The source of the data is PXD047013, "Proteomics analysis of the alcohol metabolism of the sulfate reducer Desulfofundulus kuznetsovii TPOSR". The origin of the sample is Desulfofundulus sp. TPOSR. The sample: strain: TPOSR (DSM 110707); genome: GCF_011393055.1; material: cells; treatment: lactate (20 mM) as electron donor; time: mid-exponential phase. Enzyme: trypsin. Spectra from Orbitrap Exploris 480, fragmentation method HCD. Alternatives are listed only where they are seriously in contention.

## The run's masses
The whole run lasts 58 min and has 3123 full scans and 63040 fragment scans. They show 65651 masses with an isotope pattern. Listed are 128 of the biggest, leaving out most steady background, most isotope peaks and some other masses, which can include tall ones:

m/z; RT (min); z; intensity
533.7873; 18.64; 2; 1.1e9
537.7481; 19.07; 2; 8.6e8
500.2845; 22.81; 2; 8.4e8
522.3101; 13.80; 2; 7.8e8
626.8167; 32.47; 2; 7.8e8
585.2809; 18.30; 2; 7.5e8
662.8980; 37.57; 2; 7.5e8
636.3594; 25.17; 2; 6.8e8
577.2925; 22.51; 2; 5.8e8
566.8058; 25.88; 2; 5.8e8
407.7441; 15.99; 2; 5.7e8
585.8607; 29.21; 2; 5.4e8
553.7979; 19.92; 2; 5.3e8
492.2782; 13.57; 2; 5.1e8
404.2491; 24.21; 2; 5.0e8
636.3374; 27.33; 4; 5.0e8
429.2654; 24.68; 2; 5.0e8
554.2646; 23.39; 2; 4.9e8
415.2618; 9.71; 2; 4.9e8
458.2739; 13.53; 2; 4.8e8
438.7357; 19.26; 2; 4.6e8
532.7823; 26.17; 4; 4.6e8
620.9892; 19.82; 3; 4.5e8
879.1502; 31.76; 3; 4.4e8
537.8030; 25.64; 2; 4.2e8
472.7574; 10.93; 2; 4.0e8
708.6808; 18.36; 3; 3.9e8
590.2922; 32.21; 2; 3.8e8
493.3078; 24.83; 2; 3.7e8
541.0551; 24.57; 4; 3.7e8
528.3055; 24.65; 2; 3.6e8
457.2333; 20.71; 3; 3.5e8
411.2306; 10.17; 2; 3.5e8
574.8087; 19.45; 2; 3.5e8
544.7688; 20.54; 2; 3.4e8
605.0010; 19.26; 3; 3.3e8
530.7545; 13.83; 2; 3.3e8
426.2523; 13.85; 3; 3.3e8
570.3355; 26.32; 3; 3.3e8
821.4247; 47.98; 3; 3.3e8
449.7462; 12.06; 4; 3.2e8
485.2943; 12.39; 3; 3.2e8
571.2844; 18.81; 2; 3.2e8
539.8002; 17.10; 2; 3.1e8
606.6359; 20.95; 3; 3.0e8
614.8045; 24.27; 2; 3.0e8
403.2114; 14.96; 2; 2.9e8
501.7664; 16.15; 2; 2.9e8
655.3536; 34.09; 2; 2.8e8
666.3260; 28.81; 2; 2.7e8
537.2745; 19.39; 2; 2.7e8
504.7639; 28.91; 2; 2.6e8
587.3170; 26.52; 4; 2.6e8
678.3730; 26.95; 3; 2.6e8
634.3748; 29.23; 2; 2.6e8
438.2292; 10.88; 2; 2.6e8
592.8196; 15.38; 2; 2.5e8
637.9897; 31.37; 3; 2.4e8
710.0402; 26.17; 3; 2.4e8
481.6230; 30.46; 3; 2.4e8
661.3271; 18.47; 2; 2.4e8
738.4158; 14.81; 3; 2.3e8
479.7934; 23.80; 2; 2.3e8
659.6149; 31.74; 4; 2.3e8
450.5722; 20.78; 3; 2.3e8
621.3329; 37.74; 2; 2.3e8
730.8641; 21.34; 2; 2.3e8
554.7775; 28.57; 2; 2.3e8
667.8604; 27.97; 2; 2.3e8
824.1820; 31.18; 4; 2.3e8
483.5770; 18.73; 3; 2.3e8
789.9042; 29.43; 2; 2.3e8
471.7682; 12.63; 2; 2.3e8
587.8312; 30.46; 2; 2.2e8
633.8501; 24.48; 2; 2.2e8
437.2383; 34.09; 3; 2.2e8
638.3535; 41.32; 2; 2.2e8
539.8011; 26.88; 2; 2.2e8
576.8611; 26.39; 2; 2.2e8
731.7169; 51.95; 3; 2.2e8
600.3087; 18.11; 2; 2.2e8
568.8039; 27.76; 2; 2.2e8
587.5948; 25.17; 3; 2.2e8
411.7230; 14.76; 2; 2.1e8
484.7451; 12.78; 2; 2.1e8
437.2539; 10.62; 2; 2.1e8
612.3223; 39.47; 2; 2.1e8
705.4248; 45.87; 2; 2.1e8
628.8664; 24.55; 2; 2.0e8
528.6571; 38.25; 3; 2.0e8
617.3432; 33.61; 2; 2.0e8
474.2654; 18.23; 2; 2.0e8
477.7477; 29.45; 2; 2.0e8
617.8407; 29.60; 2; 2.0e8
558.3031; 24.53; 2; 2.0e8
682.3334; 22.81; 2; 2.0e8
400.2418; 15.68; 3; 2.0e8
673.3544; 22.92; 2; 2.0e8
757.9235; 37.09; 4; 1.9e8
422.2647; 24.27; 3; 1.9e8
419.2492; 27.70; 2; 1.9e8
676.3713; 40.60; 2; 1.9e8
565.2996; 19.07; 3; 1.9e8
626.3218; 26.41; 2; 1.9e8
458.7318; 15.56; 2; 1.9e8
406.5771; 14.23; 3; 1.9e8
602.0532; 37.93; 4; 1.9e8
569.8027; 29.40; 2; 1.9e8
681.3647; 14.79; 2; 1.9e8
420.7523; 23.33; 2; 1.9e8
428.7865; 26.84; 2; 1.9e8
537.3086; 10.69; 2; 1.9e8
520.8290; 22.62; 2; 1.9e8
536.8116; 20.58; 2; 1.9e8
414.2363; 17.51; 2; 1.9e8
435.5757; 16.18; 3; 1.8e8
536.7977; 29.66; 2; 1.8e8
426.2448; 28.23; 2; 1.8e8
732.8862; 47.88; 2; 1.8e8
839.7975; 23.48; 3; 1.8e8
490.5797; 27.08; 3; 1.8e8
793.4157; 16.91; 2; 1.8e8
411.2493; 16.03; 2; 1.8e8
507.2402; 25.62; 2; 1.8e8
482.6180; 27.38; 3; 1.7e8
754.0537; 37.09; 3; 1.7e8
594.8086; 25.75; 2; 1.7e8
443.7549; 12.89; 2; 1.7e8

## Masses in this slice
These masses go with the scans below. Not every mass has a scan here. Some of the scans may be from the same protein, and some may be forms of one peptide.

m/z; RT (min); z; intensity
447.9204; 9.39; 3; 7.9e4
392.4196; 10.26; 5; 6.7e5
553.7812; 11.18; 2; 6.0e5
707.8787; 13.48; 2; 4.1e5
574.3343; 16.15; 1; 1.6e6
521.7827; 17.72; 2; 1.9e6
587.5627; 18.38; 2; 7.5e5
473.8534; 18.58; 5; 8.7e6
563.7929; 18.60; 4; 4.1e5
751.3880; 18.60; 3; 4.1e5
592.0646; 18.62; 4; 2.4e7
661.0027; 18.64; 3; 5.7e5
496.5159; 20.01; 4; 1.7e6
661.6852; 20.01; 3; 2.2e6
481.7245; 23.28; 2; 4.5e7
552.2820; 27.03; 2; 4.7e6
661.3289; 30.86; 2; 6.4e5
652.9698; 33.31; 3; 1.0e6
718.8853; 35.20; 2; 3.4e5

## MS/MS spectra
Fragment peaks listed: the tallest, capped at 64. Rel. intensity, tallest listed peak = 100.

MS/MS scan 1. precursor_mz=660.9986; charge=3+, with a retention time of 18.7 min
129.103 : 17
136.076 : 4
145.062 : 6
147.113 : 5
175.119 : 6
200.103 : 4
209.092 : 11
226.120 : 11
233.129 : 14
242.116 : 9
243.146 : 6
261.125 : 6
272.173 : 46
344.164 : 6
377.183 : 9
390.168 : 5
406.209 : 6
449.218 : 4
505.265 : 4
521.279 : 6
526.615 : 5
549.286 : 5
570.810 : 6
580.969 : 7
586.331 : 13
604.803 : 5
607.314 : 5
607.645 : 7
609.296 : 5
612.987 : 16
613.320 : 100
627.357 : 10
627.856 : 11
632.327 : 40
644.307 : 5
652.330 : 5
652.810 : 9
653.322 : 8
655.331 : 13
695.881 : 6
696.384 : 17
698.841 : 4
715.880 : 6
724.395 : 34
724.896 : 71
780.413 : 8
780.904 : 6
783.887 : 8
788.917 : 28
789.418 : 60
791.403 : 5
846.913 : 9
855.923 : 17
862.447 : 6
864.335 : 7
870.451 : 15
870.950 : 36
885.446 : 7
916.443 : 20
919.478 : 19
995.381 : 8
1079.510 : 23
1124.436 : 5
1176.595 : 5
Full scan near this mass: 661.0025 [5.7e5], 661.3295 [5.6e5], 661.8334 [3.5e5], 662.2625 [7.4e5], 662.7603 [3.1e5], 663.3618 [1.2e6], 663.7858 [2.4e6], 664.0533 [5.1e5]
Peaks accounted for:
136.076	imm(Y)
145.062	b2
175.119	y1
242.116	b3
272.173	y2
390.168	int(PYE)
521.279	y9^2
570.810	y10^2
586.331	y5
612.987	y16^3
627.357	y11^2
627.856	y11^2 M+1
655.331	p-NH3^3
695.881	y12^2
715.880	y13-NH3^2
724.395	y13^2
780.413	y14-NH3^2
788.917	y14^2
846.913	b16-NH3^2
870.451	y15^2
885.446	y8
1176.595	b11-NH3
Shortlist:
#1 SGPYEGHLVRPSDGKEPR, 90%
Protein: 4Fe-4S dicluster domain-containing protein (SAMN02745219_03545, A0A1M6MWH4, Desulfofundulus thermosubterraneus)

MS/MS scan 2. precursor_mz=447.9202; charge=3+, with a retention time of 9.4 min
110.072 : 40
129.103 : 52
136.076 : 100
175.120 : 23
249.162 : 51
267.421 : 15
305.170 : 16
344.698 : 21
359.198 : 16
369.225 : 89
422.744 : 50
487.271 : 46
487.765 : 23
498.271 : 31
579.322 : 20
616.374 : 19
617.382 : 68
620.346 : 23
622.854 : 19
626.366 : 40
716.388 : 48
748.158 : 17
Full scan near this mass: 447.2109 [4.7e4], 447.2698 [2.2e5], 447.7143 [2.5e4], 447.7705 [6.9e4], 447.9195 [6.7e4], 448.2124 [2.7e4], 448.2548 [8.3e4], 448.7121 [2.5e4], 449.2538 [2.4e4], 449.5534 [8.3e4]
Peaks accounted for:
110.072	imm(H)
175.120	y1
305.170	y5-NH3^2
369.225	y3
422.744	b7^2
487.271	b8^2
498.271	y4
579.322	b5
622.854	y10^2
626.366	y5
716.388	b6
Shortlist:
#1 PERPVHKEPPR, 99%
Protein: 4Fe-4S dicluster domain-containing protein (SAMN02745219_03545, A0A1M6MWH4, Desulfofundulus thermosubterraneus)

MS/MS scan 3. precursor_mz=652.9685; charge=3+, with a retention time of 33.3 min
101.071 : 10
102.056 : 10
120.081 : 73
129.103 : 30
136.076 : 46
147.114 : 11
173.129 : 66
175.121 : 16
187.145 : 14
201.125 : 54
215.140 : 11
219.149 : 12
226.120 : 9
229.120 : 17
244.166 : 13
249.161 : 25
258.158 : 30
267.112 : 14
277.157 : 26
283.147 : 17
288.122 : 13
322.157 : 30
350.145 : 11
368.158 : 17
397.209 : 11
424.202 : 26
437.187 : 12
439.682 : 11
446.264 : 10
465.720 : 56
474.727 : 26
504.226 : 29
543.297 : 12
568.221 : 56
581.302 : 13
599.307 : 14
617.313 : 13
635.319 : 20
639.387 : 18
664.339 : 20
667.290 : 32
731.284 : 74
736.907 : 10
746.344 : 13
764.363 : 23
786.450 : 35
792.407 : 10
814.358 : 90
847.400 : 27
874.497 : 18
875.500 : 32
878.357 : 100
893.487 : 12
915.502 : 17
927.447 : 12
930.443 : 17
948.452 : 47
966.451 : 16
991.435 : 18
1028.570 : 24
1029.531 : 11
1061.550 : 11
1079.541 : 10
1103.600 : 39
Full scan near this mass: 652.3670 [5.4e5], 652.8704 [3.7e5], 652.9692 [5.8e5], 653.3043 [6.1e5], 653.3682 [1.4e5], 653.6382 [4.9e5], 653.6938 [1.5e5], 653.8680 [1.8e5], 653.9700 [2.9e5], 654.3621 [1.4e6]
Peaks accounted for:
102.056	a1
120.081	imm(F)
136.076	imm(Y)
175.121	y1
187.145	int(TI-CO)
215.140	int(TI)
258.158	y2-CH4SO
267.112	b2
322.157	y2
350.145	b3-H2O
368.158	b3
397.209	int(PGLE)
424.202	b8-H2O^2
437.187	y3
439.682	y6^2
474.727	b9-H2O^2
504.226	b5-H2O
568.221	y4
599.307	int(PGLETT)
617.313	b6-H2O
635.319	b6
667.290	y5-CH4SO
731.284	y5
746.344	b7-H2O
764.363	b7
814.358	y6-CH4SO
847.400	b8-H2O
878.357	y6
927.447	y7-CH4SO
948.452	b9-H2O
966.451	b9
991.435	y7
1079.541	b10
Shortlist:
#1 EHTPGLETTIFYMDM[+15.9949]R, 99%
Protein: 4Fe-4S dicluster domain-containing protein (SAMN02745219_03545, A0A1M6MWH4, Desulfofundulus thermosubterraneus)

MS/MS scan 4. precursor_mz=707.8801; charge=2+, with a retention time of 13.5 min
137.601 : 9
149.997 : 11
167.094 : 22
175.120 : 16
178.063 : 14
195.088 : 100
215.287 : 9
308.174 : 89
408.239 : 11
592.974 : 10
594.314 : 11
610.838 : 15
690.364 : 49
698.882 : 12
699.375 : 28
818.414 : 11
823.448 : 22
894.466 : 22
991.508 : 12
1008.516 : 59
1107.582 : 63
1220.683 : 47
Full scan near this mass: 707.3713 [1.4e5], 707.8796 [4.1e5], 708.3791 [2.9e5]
Peaks accounted for: -
Shortlist: unassigned

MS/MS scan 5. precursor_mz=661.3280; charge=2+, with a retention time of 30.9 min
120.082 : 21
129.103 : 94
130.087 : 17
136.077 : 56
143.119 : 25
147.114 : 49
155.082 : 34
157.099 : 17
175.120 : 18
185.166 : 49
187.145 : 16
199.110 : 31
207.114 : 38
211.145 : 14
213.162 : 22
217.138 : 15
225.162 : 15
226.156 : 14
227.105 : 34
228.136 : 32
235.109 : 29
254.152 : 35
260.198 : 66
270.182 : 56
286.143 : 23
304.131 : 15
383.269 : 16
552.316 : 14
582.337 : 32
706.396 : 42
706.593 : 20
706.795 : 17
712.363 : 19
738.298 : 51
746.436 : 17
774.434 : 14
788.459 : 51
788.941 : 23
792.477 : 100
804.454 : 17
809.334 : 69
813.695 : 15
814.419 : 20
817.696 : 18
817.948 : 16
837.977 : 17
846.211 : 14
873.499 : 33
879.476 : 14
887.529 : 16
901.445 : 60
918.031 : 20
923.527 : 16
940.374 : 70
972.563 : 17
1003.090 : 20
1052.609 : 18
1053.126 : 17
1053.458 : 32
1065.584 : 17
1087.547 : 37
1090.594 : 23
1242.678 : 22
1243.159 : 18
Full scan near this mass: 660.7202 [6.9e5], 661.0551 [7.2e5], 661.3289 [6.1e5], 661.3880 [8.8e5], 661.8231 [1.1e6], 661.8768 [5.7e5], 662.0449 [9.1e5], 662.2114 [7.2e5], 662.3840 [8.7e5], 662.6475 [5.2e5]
Peaks accounted for:
120.082	imm(F)
136.077	imm(Y)
175.120	y1
207.114	a2
235.109	b2
304.131	b3-H2O
552.316	y4
814.419	y6
901.445	y7
1087.547	y9
Shortlist:
#1 YASVSFDTIYR, 99%
Protein: Fur family transcriptional regulator, zinc uptake regulator (SAMN02745219_02042, A0A1M6HLT8, Desulfofundulus thermosubterraneus)

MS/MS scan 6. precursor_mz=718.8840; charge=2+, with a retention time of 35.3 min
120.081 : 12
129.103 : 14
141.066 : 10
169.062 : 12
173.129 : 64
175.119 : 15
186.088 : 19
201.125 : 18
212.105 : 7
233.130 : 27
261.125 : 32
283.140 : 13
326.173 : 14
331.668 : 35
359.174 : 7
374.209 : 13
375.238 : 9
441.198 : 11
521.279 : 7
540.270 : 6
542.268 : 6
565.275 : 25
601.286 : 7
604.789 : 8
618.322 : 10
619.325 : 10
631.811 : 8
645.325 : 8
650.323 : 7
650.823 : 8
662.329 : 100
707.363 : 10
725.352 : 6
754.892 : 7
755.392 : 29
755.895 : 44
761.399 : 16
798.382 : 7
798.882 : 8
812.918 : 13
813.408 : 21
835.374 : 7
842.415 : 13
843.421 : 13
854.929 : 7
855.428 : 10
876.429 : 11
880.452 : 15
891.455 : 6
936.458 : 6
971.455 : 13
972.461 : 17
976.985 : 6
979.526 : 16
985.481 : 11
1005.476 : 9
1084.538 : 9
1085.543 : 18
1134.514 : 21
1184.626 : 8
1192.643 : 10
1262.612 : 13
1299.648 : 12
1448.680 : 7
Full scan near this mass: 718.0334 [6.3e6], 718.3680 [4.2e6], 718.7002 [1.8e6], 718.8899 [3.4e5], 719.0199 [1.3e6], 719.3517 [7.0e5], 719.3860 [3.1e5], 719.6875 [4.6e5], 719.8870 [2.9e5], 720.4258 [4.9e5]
Peaks accounted for:
120.081	imm(F)
175.119	y1
359.174	b3
761.399	y6-H2O
880.452	y7
979.526	y8
1192.643	y10
Shortlist:
#1 FPNVVTSLQFER, 90%
Protein: 4Fe-4S dicluster domain-containing protein (SAMN02745219_03545, A0A1M6MWH4, Desulfofundulus thermosubterraneus)
Likely co-fragmented peptide: ANPYIFWKEEDVPGGFER, charge 3, m/z 718.68; its peaks: b2 186.088, b3 283.140, y5 565.275, y6 662.329, y8 876.429, y10 1134.514, y11 1262.612, y12 1448.680

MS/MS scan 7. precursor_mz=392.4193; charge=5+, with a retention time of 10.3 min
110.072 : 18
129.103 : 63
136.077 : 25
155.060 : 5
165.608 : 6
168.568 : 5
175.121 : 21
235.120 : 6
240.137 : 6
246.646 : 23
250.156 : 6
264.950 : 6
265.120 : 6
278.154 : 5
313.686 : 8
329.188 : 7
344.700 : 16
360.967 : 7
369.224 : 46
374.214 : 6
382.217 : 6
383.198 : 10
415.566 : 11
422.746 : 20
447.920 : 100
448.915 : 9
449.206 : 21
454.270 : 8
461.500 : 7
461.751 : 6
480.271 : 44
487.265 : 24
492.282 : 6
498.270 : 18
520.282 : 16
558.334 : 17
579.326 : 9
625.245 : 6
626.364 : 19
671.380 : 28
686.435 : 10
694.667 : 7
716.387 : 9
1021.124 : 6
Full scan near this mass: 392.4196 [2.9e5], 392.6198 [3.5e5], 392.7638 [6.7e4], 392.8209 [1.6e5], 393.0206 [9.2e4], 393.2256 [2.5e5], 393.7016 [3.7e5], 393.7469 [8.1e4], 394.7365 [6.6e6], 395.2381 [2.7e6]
Compared with scan 2, the neutral mass is about 616.32 Da heavier. Shared peaks include scan 2's y1, y3, y4 and y5.
Peaks accounted for:
110.072	imm(H)
136.077	imm(Y)
175.121	y1
313.686	y5^2
369.224	y3
382.217	y6^2
415.566	y10^3
422.746	y7-H2O^2
447.920	y11^3
480.271	y8^2
492.282	a4
498.270	y4
520.282	b4
558.334	y9^2
579.326	int(PERPV)
626.364	y5
671.380	y11^2
716.387	int(PERPVH)
Shortlist:
#1 VKEYPPERPVHKEPPR, 99%
Protein: 4Fe-4S dicluster domain-containing protein (SAMN02745219_03545, A0A1M6MWH4, Desulfofundulus thermosubterraneus)

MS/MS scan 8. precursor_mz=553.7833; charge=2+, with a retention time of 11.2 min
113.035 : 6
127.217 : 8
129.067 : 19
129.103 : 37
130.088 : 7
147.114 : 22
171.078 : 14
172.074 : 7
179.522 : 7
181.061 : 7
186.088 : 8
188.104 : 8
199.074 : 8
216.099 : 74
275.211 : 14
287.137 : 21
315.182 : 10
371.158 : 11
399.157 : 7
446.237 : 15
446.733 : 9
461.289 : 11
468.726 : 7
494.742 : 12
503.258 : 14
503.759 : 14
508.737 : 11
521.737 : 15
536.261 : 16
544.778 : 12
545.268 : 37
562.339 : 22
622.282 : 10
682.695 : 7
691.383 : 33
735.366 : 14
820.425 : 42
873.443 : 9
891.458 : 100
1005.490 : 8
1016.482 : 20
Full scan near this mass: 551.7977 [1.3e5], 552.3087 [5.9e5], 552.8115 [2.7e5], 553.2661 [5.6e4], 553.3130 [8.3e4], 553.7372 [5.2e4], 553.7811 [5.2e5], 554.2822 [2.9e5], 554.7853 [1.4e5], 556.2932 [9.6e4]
Peaks accounted for: -
Shortlist: unidentified

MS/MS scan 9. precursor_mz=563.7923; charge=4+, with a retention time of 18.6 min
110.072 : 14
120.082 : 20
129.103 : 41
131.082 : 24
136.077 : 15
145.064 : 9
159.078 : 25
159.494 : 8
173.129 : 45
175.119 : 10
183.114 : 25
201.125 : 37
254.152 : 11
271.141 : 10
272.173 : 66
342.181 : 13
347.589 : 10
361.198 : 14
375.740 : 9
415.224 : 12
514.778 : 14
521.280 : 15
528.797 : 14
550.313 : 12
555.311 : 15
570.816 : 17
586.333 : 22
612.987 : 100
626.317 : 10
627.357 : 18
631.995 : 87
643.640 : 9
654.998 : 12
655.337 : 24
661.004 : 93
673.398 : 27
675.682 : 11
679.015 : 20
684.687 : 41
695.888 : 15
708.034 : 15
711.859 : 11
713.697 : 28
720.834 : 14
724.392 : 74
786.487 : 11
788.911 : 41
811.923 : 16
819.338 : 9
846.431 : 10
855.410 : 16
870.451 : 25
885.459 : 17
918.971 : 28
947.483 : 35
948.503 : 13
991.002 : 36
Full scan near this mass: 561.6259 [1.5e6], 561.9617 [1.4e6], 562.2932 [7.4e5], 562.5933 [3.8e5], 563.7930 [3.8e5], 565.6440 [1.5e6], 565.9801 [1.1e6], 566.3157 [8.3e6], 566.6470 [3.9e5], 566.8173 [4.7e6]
Against scan 1, this peptide measures about 271.17 Da heavier. The peaks in common include scan 1's y9^2, y10^2, y11^2, y12^2, y13^2, y14^2, y15^2 and y16^3.
Peaks accounted for:
110.072	imm(H)
131.082	int(SA-CO)
136.077	imm(Y)
145.064	int(SG)
159.078	int(SA)
173.129	a2
175.119	y1
183.114	b2-H2O
201.125	b2
254.152	b3-H2O
272.173	y2
342.181	y6-H2O^2
521.280	y9^2
570.816	y10^2
586.333	y5
612.987	y16^3
627.357	y11^2
631.995	y17^3
661.004	b19^3
684.687	y19^3
695.888	y12^2
713.697	y20^3
724.392	y13^2
788.911	y14^2
870.451	y15^2
885.459	y8
918.971	y16^2
947.483	y17^2
991.002	b19^2
Shortlist:
#1 LSASGPYEGHLVRPSDGKEPR, 99%
Protein: 4Fe-4S dicluster domain-containing protein (SAMN02745219_03545, A0A1M6MWH4, Desulfofundulus thermosubterraneus)

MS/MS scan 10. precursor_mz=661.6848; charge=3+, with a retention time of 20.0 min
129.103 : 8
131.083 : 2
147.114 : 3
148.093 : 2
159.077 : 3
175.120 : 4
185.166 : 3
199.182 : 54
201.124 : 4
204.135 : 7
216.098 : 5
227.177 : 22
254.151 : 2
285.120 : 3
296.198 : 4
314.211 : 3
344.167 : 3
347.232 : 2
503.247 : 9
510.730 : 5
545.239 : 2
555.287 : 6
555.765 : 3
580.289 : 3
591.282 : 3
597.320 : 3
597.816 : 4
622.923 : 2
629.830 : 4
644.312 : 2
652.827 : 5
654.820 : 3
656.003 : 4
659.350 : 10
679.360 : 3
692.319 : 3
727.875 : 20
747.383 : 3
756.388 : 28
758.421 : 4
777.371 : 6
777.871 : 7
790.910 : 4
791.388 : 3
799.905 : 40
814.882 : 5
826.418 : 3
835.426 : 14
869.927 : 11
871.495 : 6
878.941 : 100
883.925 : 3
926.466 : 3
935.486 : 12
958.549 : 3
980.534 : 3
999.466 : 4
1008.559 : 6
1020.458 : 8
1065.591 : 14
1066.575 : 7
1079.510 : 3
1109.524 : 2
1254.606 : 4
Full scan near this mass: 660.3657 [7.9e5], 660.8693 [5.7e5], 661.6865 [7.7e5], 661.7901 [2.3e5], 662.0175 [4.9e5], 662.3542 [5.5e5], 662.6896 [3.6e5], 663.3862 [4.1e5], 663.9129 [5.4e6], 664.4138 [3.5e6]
Peaks accounted for:
129.103	y1-H2O
131.083	int(SA-CO)
147.114	y1
159.077	int(SA)
199.182	a2
201.124	int(LS)
204.135	y2
216.098	int(ASG)
227.177	b2
296.198	b3-H2O
314.211	b3
503.247	y5
597.816	y11^2
656.003	p-NH3^3
659.350	y6
679.360	y12^2
727.875	y13^2
747.383	y14-H2O^2
756.388	y14^2
758.421	y7
790.910	y15-H2O^2
791.388	y15-NH3^2
799.905	y15^2
826.418	y16-H2O^2
835.426	y16^2
869.927	y17-H2O^2
871.495	y8
878.941	y17^2
926.466	y18-H2O^2
935.486	y18^2
1008.559	y9
1065.591	y10
Shortlist:
#1 ILSASGPYEGHLVRPSDGK, 99%
Protein: 4Fe-4S dicluster domain-containing protein (SAMN02745219_03545, A0A1M6MWH4, Desulfofundulus thermosubterraneus)

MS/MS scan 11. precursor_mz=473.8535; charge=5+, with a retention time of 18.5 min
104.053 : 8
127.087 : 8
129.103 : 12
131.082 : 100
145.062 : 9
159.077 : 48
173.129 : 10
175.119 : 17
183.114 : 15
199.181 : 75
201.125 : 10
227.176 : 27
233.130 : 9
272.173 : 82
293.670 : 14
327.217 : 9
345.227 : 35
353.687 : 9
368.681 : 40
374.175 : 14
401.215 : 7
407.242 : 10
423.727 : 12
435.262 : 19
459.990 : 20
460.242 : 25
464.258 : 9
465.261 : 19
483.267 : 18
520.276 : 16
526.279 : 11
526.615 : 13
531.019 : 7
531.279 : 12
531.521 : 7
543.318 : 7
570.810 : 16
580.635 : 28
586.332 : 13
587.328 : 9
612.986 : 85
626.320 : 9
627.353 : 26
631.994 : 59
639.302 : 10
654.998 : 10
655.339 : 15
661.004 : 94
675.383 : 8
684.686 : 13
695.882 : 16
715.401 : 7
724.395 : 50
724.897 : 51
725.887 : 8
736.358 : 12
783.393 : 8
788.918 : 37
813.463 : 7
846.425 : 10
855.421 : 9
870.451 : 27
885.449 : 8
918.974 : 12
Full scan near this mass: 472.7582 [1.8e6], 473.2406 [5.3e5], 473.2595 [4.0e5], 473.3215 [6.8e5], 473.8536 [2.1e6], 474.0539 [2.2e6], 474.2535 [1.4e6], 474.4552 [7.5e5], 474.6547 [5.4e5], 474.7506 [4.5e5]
Against scan 9, this peptide measures about 113.09 Da heavier. The two peak together, so the shorter may have broken off the longer in the ion source. The peaks in common include that scan's y10^2, y11^2, y12^2, y13^2, y14^2, y15^2, y17^3 and y19^3.
Peaks accounted for:
131.082	int(SA-CO)
145.062	int(SG)
159.077	int(SA)
173.129	int(LS-CO)
175.119	y1
183.114	int(LS-H2O)
199.181	a2
201.125	int(LS)
227.176	b2
272.173	y2
293.670	y5^2
401.215	y3
407.242	int(GHLV)
464.258	y12^3
483.267	y13^3
526.279	y14^3
526.615	b15^3
570.810	y10^2
580.635	y15^3
586.332	y5
612.986	b18^3
627.353	y11^2
631.994	y17^3
661.004	y18^3
684.686	y19^3
695.882	y12^2
724.395	y13^2
724.897	y13^2 M+1
788.918	y14^2
870.451	y15^2
885.449	y8
918.974	b18^2
Shortlist:
#1 ILSASGPYEGHLVRPSDGKEPR, 99%
Protein: 4Fe-4S dicluster domain-containing protein (SAMN02745219_03545, A0A1M6MWH4, Desulfofundulus thermosubterraneus)

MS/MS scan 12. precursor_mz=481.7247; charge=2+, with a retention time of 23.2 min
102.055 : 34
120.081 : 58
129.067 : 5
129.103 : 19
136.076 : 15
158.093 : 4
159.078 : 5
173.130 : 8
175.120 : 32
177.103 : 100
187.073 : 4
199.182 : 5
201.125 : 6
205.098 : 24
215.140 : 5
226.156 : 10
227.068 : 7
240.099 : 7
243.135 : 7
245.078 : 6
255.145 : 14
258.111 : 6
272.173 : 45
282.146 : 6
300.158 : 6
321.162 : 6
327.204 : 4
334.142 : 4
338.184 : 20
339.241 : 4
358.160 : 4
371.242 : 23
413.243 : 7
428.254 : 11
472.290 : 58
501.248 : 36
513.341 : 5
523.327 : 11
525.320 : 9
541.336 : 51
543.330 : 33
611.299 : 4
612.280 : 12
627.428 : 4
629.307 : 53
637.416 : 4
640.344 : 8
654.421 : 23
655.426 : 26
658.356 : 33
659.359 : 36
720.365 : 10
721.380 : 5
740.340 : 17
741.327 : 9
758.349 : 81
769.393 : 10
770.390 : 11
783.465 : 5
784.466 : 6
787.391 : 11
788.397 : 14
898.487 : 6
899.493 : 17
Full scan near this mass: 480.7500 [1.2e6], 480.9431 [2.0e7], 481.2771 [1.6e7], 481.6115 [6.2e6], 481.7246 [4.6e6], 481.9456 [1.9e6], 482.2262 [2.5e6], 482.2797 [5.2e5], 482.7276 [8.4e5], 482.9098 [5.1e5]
Peaks accounted for:
102.055	imm(E)
120.081	imm(F)
136.076	imm(Y)
158.093	y1-NH3
175.120	y1
177.103	a2
205.098	b2
240.099	int(EQ-H2O)
258.111	int(EQ)
334.142	b3
338.184	y2
501.248	y3
611.299	y4-H2O
612.280	y4-NH3
629.307	y4
740.340	y5-H2O
741.327	y5-NH3
758.349	y5
Shortlist:
#1 GFEQYYR, 99%
Protein: 4Fe-4S dicluster domain-containing protein (SAMN02745219_03545, A0A1M6MWH4, Desulfofundulus thermosubterraneus)
Likely co-fragmented peptide: KPTTILEDATVPR, charge 3, m/z 480.94; its peaks: b2 226.156, y2 272.173, b3 327.204, y3 371.242, b4 428.254, y4 472.290, b5 541.336, y5 543.330, b6 654.421, y6 658.356, b7 783.465, b8 898.487

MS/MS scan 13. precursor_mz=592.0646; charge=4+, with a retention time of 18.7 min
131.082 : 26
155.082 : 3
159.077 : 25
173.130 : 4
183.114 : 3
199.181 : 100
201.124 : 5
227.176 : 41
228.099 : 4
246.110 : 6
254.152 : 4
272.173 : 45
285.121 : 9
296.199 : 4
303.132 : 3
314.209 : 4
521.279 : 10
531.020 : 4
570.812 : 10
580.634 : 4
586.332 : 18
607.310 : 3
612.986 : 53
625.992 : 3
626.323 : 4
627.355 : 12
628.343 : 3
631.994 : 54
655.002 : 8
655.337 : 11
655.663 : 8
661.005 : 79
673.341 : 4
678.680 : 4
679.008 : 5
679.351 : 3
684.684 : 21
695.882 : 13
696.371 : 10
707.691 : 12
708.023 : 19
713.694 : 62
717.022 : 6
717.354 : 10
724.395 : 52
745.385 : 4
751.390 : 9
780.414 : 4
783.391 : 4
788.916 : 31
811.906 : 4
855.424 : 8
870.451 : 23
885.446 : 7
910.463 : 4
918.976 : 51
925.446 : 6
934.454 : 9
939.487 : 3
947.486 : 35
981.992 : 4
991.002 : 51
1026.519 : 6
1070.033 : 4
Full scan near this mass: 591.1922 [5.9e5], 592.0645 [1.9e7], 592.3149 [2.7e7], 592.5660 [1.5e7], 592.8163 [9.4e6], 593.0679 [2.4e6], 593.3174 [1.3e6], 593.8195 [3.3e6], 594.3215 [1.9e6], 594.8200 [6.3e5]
Same neutral mass as scan 11, at another charge and at about the same time. Shared peaks include that scan's y12^2, y13^2, y14^2, y15^2, y15^3, y17^3, y18^3 and y19^3.
Peaks accounted for:
131.082	int(SA-CO)
155.082	int(GP)
159.077	int(SA)
173.130	int(LS-CO)
183.114	int(LS-H2O)
199.181	a2
201.124	int(LS)
227.176	b2
228.099	int(SAS-H2O)
246.110	int(SAS)
272.173	y2
296.199	b3-H2O
303.132	int(SASG)
314.209	b3
521.279	y9^2
570.812	y10^2
580.634	y15^3
586.332	y5
612.986	b18^3
627.355	y11^2
631.994	y17^3
661.005	y18^3
684.684	y19^3
695.882	y12^2
713.694	y20^3
724.395	y13^2
751.390	y21^3
788.916	y14^2
870.451	y15^2
885.446	y8
910.463	b18-NH3^2
918.976	b18^2
947.486	y17^2
981.992	y18-H2O^2
991.002	y18^2
1026.519	y19^2
1070.033	y20^2
Shortlist:
#1 ILSASGPYEGHLVRPSDGKEPR, 99%
Protein: 4Fe-4S dicluster domain-containing protein (SAMN02745219_03545, A0A1M6MWH4, Desulfofundulus thermosubterraneus)

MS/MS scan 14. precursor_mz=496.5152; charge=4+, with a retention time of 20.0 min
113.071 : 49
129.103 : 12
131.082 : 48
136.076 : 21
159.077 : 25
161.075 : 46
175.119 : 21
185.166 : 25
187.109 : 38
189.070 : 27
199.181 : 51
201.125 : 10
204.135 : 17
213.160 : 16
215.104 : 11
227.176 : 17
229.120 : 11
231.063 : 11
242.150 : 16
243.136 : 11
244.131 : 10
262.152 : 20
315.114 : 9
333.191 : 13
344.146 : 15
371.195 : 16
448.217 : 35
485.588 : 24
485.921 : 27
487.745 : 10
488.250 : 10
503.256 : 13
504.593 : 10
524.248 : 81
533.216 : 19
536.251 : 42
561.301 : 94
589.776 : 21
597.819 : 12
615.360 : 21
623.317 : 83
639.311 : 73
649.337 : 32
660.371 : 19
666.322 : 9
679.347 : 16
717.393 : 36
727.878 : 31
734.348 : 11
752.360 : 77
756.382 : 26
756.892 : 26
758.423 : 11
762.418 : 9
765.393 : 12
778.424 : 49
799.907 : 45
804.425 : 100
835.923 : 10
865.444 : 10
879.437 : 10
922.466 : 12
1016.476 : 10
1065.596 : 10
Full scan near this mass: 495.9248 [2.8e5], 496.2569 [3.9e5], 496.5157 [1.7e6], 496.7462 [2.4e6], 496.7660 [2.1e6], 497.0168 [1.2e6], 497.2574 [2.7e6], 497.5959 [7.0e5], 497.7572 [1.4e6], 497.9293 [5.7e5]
The same neutral mass as scan 10, in a different charge state and at about the same time. Recurring here: that scan's y5, y7, y10, y11^2, y12^2, y13^2, y14^2 and y15^2.
Peaks accounted for:
129.103	y1-H2O
136.076	imm(Y)
187.109	y2-NH3
199.181	a2
204.135	y2
227.176	b2
371.195	y7-NH3^2
485.588	y13^3
485.921	y13^3 M+1
503.256	y5
504.593	y14^3
597.819	y11^2
679.347	y12^2
727.878	y13^2
756.382	y14^2
758.423	y7
799.907	y15^2
1065.596	y10
Shortlist:
#1 ILSASGPYEGHLVRPSDGK, 99%
Protein: 4Fe-4S dicluster domain-containing protein (SAMN02745219_03545, A0A1M6MWH4, Desulfofundulus thermosubterraneus)
Likely co-fragmented peptide: AGLEVGYER, charge 2, m/z 497.26; its peaks: y1 175.119, b3 242.150, y4 524.248, y5 623.317, y6 752.360, y7 865.444, y8 922.466

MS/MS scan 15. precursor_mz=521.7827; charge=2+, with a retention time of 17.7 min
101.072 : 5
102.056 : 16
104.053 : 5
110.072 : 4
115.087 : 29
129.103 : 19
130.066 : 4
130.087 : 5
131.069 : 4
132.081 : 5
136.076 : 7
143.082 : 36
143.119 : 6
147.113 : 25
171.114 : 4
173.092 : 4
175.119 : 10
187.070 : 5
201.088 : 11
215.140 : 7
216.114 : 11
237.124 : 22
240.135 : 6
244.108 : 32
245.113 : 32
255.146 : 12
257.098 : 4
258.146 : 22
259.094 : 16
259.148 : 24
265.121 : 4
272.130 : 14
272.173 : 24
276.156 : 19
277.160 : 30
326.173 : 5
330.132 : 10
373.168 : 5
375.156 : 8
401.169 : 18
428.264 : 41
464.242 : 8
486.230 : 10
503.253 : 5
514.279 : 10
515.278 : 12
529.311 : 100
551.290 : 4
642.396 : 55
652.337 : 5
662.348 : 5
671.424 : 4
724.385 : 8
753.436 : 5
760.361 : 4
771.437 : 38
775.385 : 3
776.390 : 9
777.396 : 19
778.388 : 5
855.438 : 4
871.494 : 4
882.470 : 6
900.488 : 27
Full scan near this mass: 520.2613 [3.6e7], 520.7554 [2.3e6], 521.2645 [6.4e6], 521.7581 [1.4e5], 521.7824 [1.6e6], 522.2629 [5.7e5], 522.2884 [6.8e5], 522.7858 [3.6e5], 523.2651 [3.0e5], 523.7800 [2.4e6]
Peaks accounted for:
102.056	imm(E)
115.087	a2
143.082	b2
173.092	int(AE-CO)
175.119	y1
201.088	int(AE)
215.140	int(IT)
240.135	int(TGV-H2O)
255.146	y2-NH3
258.146	int(TGV)
259.094	int(EE)
272.173	y2
330.132	int(AEE)
401.169	b4
428.264	y4
529.311	y5
642.396	y6
753.436	y7-H2O
771.437	y7
882.470	y8-H2O
900.488	y8
Shortlist:
#1 AAEEITGVPR, 99%
Protein: PAS domain S-box-containing protein (SAMN02745219_02670, A0A1M6JQM9, Desulfofundulus thermosubterraneus)

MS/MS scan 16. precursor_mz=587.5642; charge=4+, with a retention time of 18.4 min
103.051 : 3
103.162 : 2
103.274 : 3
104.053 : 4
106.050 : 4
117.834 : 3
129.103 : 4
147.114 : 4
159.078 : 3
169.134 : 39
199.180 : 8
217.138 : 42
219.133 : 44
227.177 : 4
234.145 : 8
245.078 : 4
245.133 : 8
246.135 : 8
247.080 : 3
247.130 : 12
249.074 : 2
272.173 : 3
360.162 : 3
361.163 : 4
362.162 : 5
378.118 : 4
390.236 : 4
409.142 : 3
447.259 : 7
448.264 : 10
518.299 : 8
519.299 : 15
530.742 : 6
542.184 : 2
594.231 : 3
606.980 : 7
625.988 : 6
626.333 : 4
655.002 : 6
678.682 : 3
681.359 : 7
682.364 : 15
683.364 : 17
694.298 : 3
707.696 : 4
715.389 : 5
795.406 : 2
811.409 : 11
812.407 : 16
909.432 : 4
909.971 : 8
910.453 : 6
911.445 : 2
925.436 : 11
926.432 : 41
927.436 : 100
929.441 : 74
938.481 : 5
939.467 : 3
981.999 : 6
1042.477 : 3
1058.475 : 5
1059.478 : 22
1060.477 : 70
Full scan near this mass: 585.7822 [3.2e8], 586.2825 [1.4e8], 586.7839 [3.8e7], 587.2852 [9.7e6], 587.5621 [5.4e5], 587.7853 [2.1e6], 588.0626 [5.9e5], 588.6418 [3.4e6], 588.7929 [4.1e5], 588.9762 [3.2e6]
Peaks accounted for:
199.180	a2
227.177	b2
272.173	y2
606.980	b18^3
625.988	y17^3
655.002	y18^3
678.682	y19^3
707.696	y20^3
715.389	y13^2
909.971	b18^2
938.481	y17^2
981.999	y18^2
Shortlist:
#1 ILSASGPYEGHLVRPSD[-18.0106]GKEPR, 10%
#2 ILSASGPYEGHLVRPS[-18.0106]DGKEPR, 10%
#3 ILSASGPYEGHLVRPSDGKE[-18.0106]PR, 10%
Same sequence; the site is what is uncertain.
Protein: 4Fe-4S dicluster domain-containing protein (SAMN02745219_03545, A0A1M6MWH4, Desulfofundulus thermosubterraneus), if the peptide is right

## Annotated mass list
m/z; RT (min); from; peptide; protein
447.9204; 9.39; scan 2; PERPVHKEPPR; 4Fe-4S dicluster domain-containing protein (A0A1M6MWH4)
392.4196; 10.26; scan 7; VKEYPPERPVHKEPPR; 4Fe-4S dicluster domain-containing protein (A0A1M6MWH4)
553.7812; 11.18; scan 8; no label; -
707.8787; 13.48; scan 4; no label; -
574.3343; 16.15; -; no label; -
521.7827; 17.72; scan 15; AAEEITGVPR; PAS domain S-box-containing protein (A0A1M6JQM9)
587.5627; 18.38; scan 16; ILSASGPYEGHLVRPSD[-18.0106]GKEPR (only a guess); 4Fe-4S dicluster domain-containing protein (A0A1M6MWH4), if the peptide is right
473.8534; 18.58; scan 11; ILSASGPYEGHLVRPSDGKEPR; 4Fe-4S dicluster domain-containing protein (A0A1M6MWH4)
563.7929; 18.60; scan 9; LSASGPYEGHLVRPSDGKEPR; 4Fe-4S dicluster domain-containing protein (A0A1M6MWH4)
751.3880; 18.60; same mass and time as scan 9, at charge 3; LSASGPYEGHLVRPSDGKEPR; 4Fe-4S dicluster domain-containing protein (A0A1M6MWH4)
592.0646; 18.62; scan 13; ILSASGPYEGHLVRPSDGKEPR; 4Fe-4S dicluster domain-containing protein (A0A1M6MWH4)
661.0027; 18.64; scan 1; SGPYEGHLVRPSDGKEPR; 4Fe-4S dicluster domain-containing protein (A0A1M6MWH4)
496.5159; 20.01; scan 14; ILSASGPYEGHLVRPSDGK; 4Fe-4S dicluster domain-containing protein (A0A1M6MWH4)
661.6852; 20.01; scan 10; ILSASGPYEGHLVRPSDGK; 4Fe-4S dicluster domain-containing protein (A0A1M6MWH4)
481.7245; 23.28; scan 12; GFEQYYR; 4Fe-4S dicluster domain-containing protein (A0A1M6MWH4)
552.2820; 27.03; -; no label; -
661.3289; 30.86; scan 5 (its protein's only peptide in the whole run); YASVSFDTIYR; Fur family transcriptional regulator, zinc uptake regulator (A0A1M6HLT8) (rests on one peptide)
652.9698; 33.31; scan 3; EHTPGLETTIFYMDM[+15.9949]R; 4Fe-4S dicluster domain-containing protein (A0A1M6MWH4)
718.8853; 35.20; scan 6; FPNVVTSLQFER; 4Fe-4S dicluster domain-containing protein (A0A1M6MWH4)

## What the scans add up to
- Scans 1, 2, 3, 6, 7, 9, 10, 11, 12, 13 and 14: 9 peptides of 4Fe-4S dicluster domain-containing protein (SAMN02745219_03545, A0A1M6MWH4, Desulfofundulus thermosubterraneus). These scans cover residues 211-244, 281-296, 301-307 and 437-452 of its 535 residues. Scan 16 may belong here too.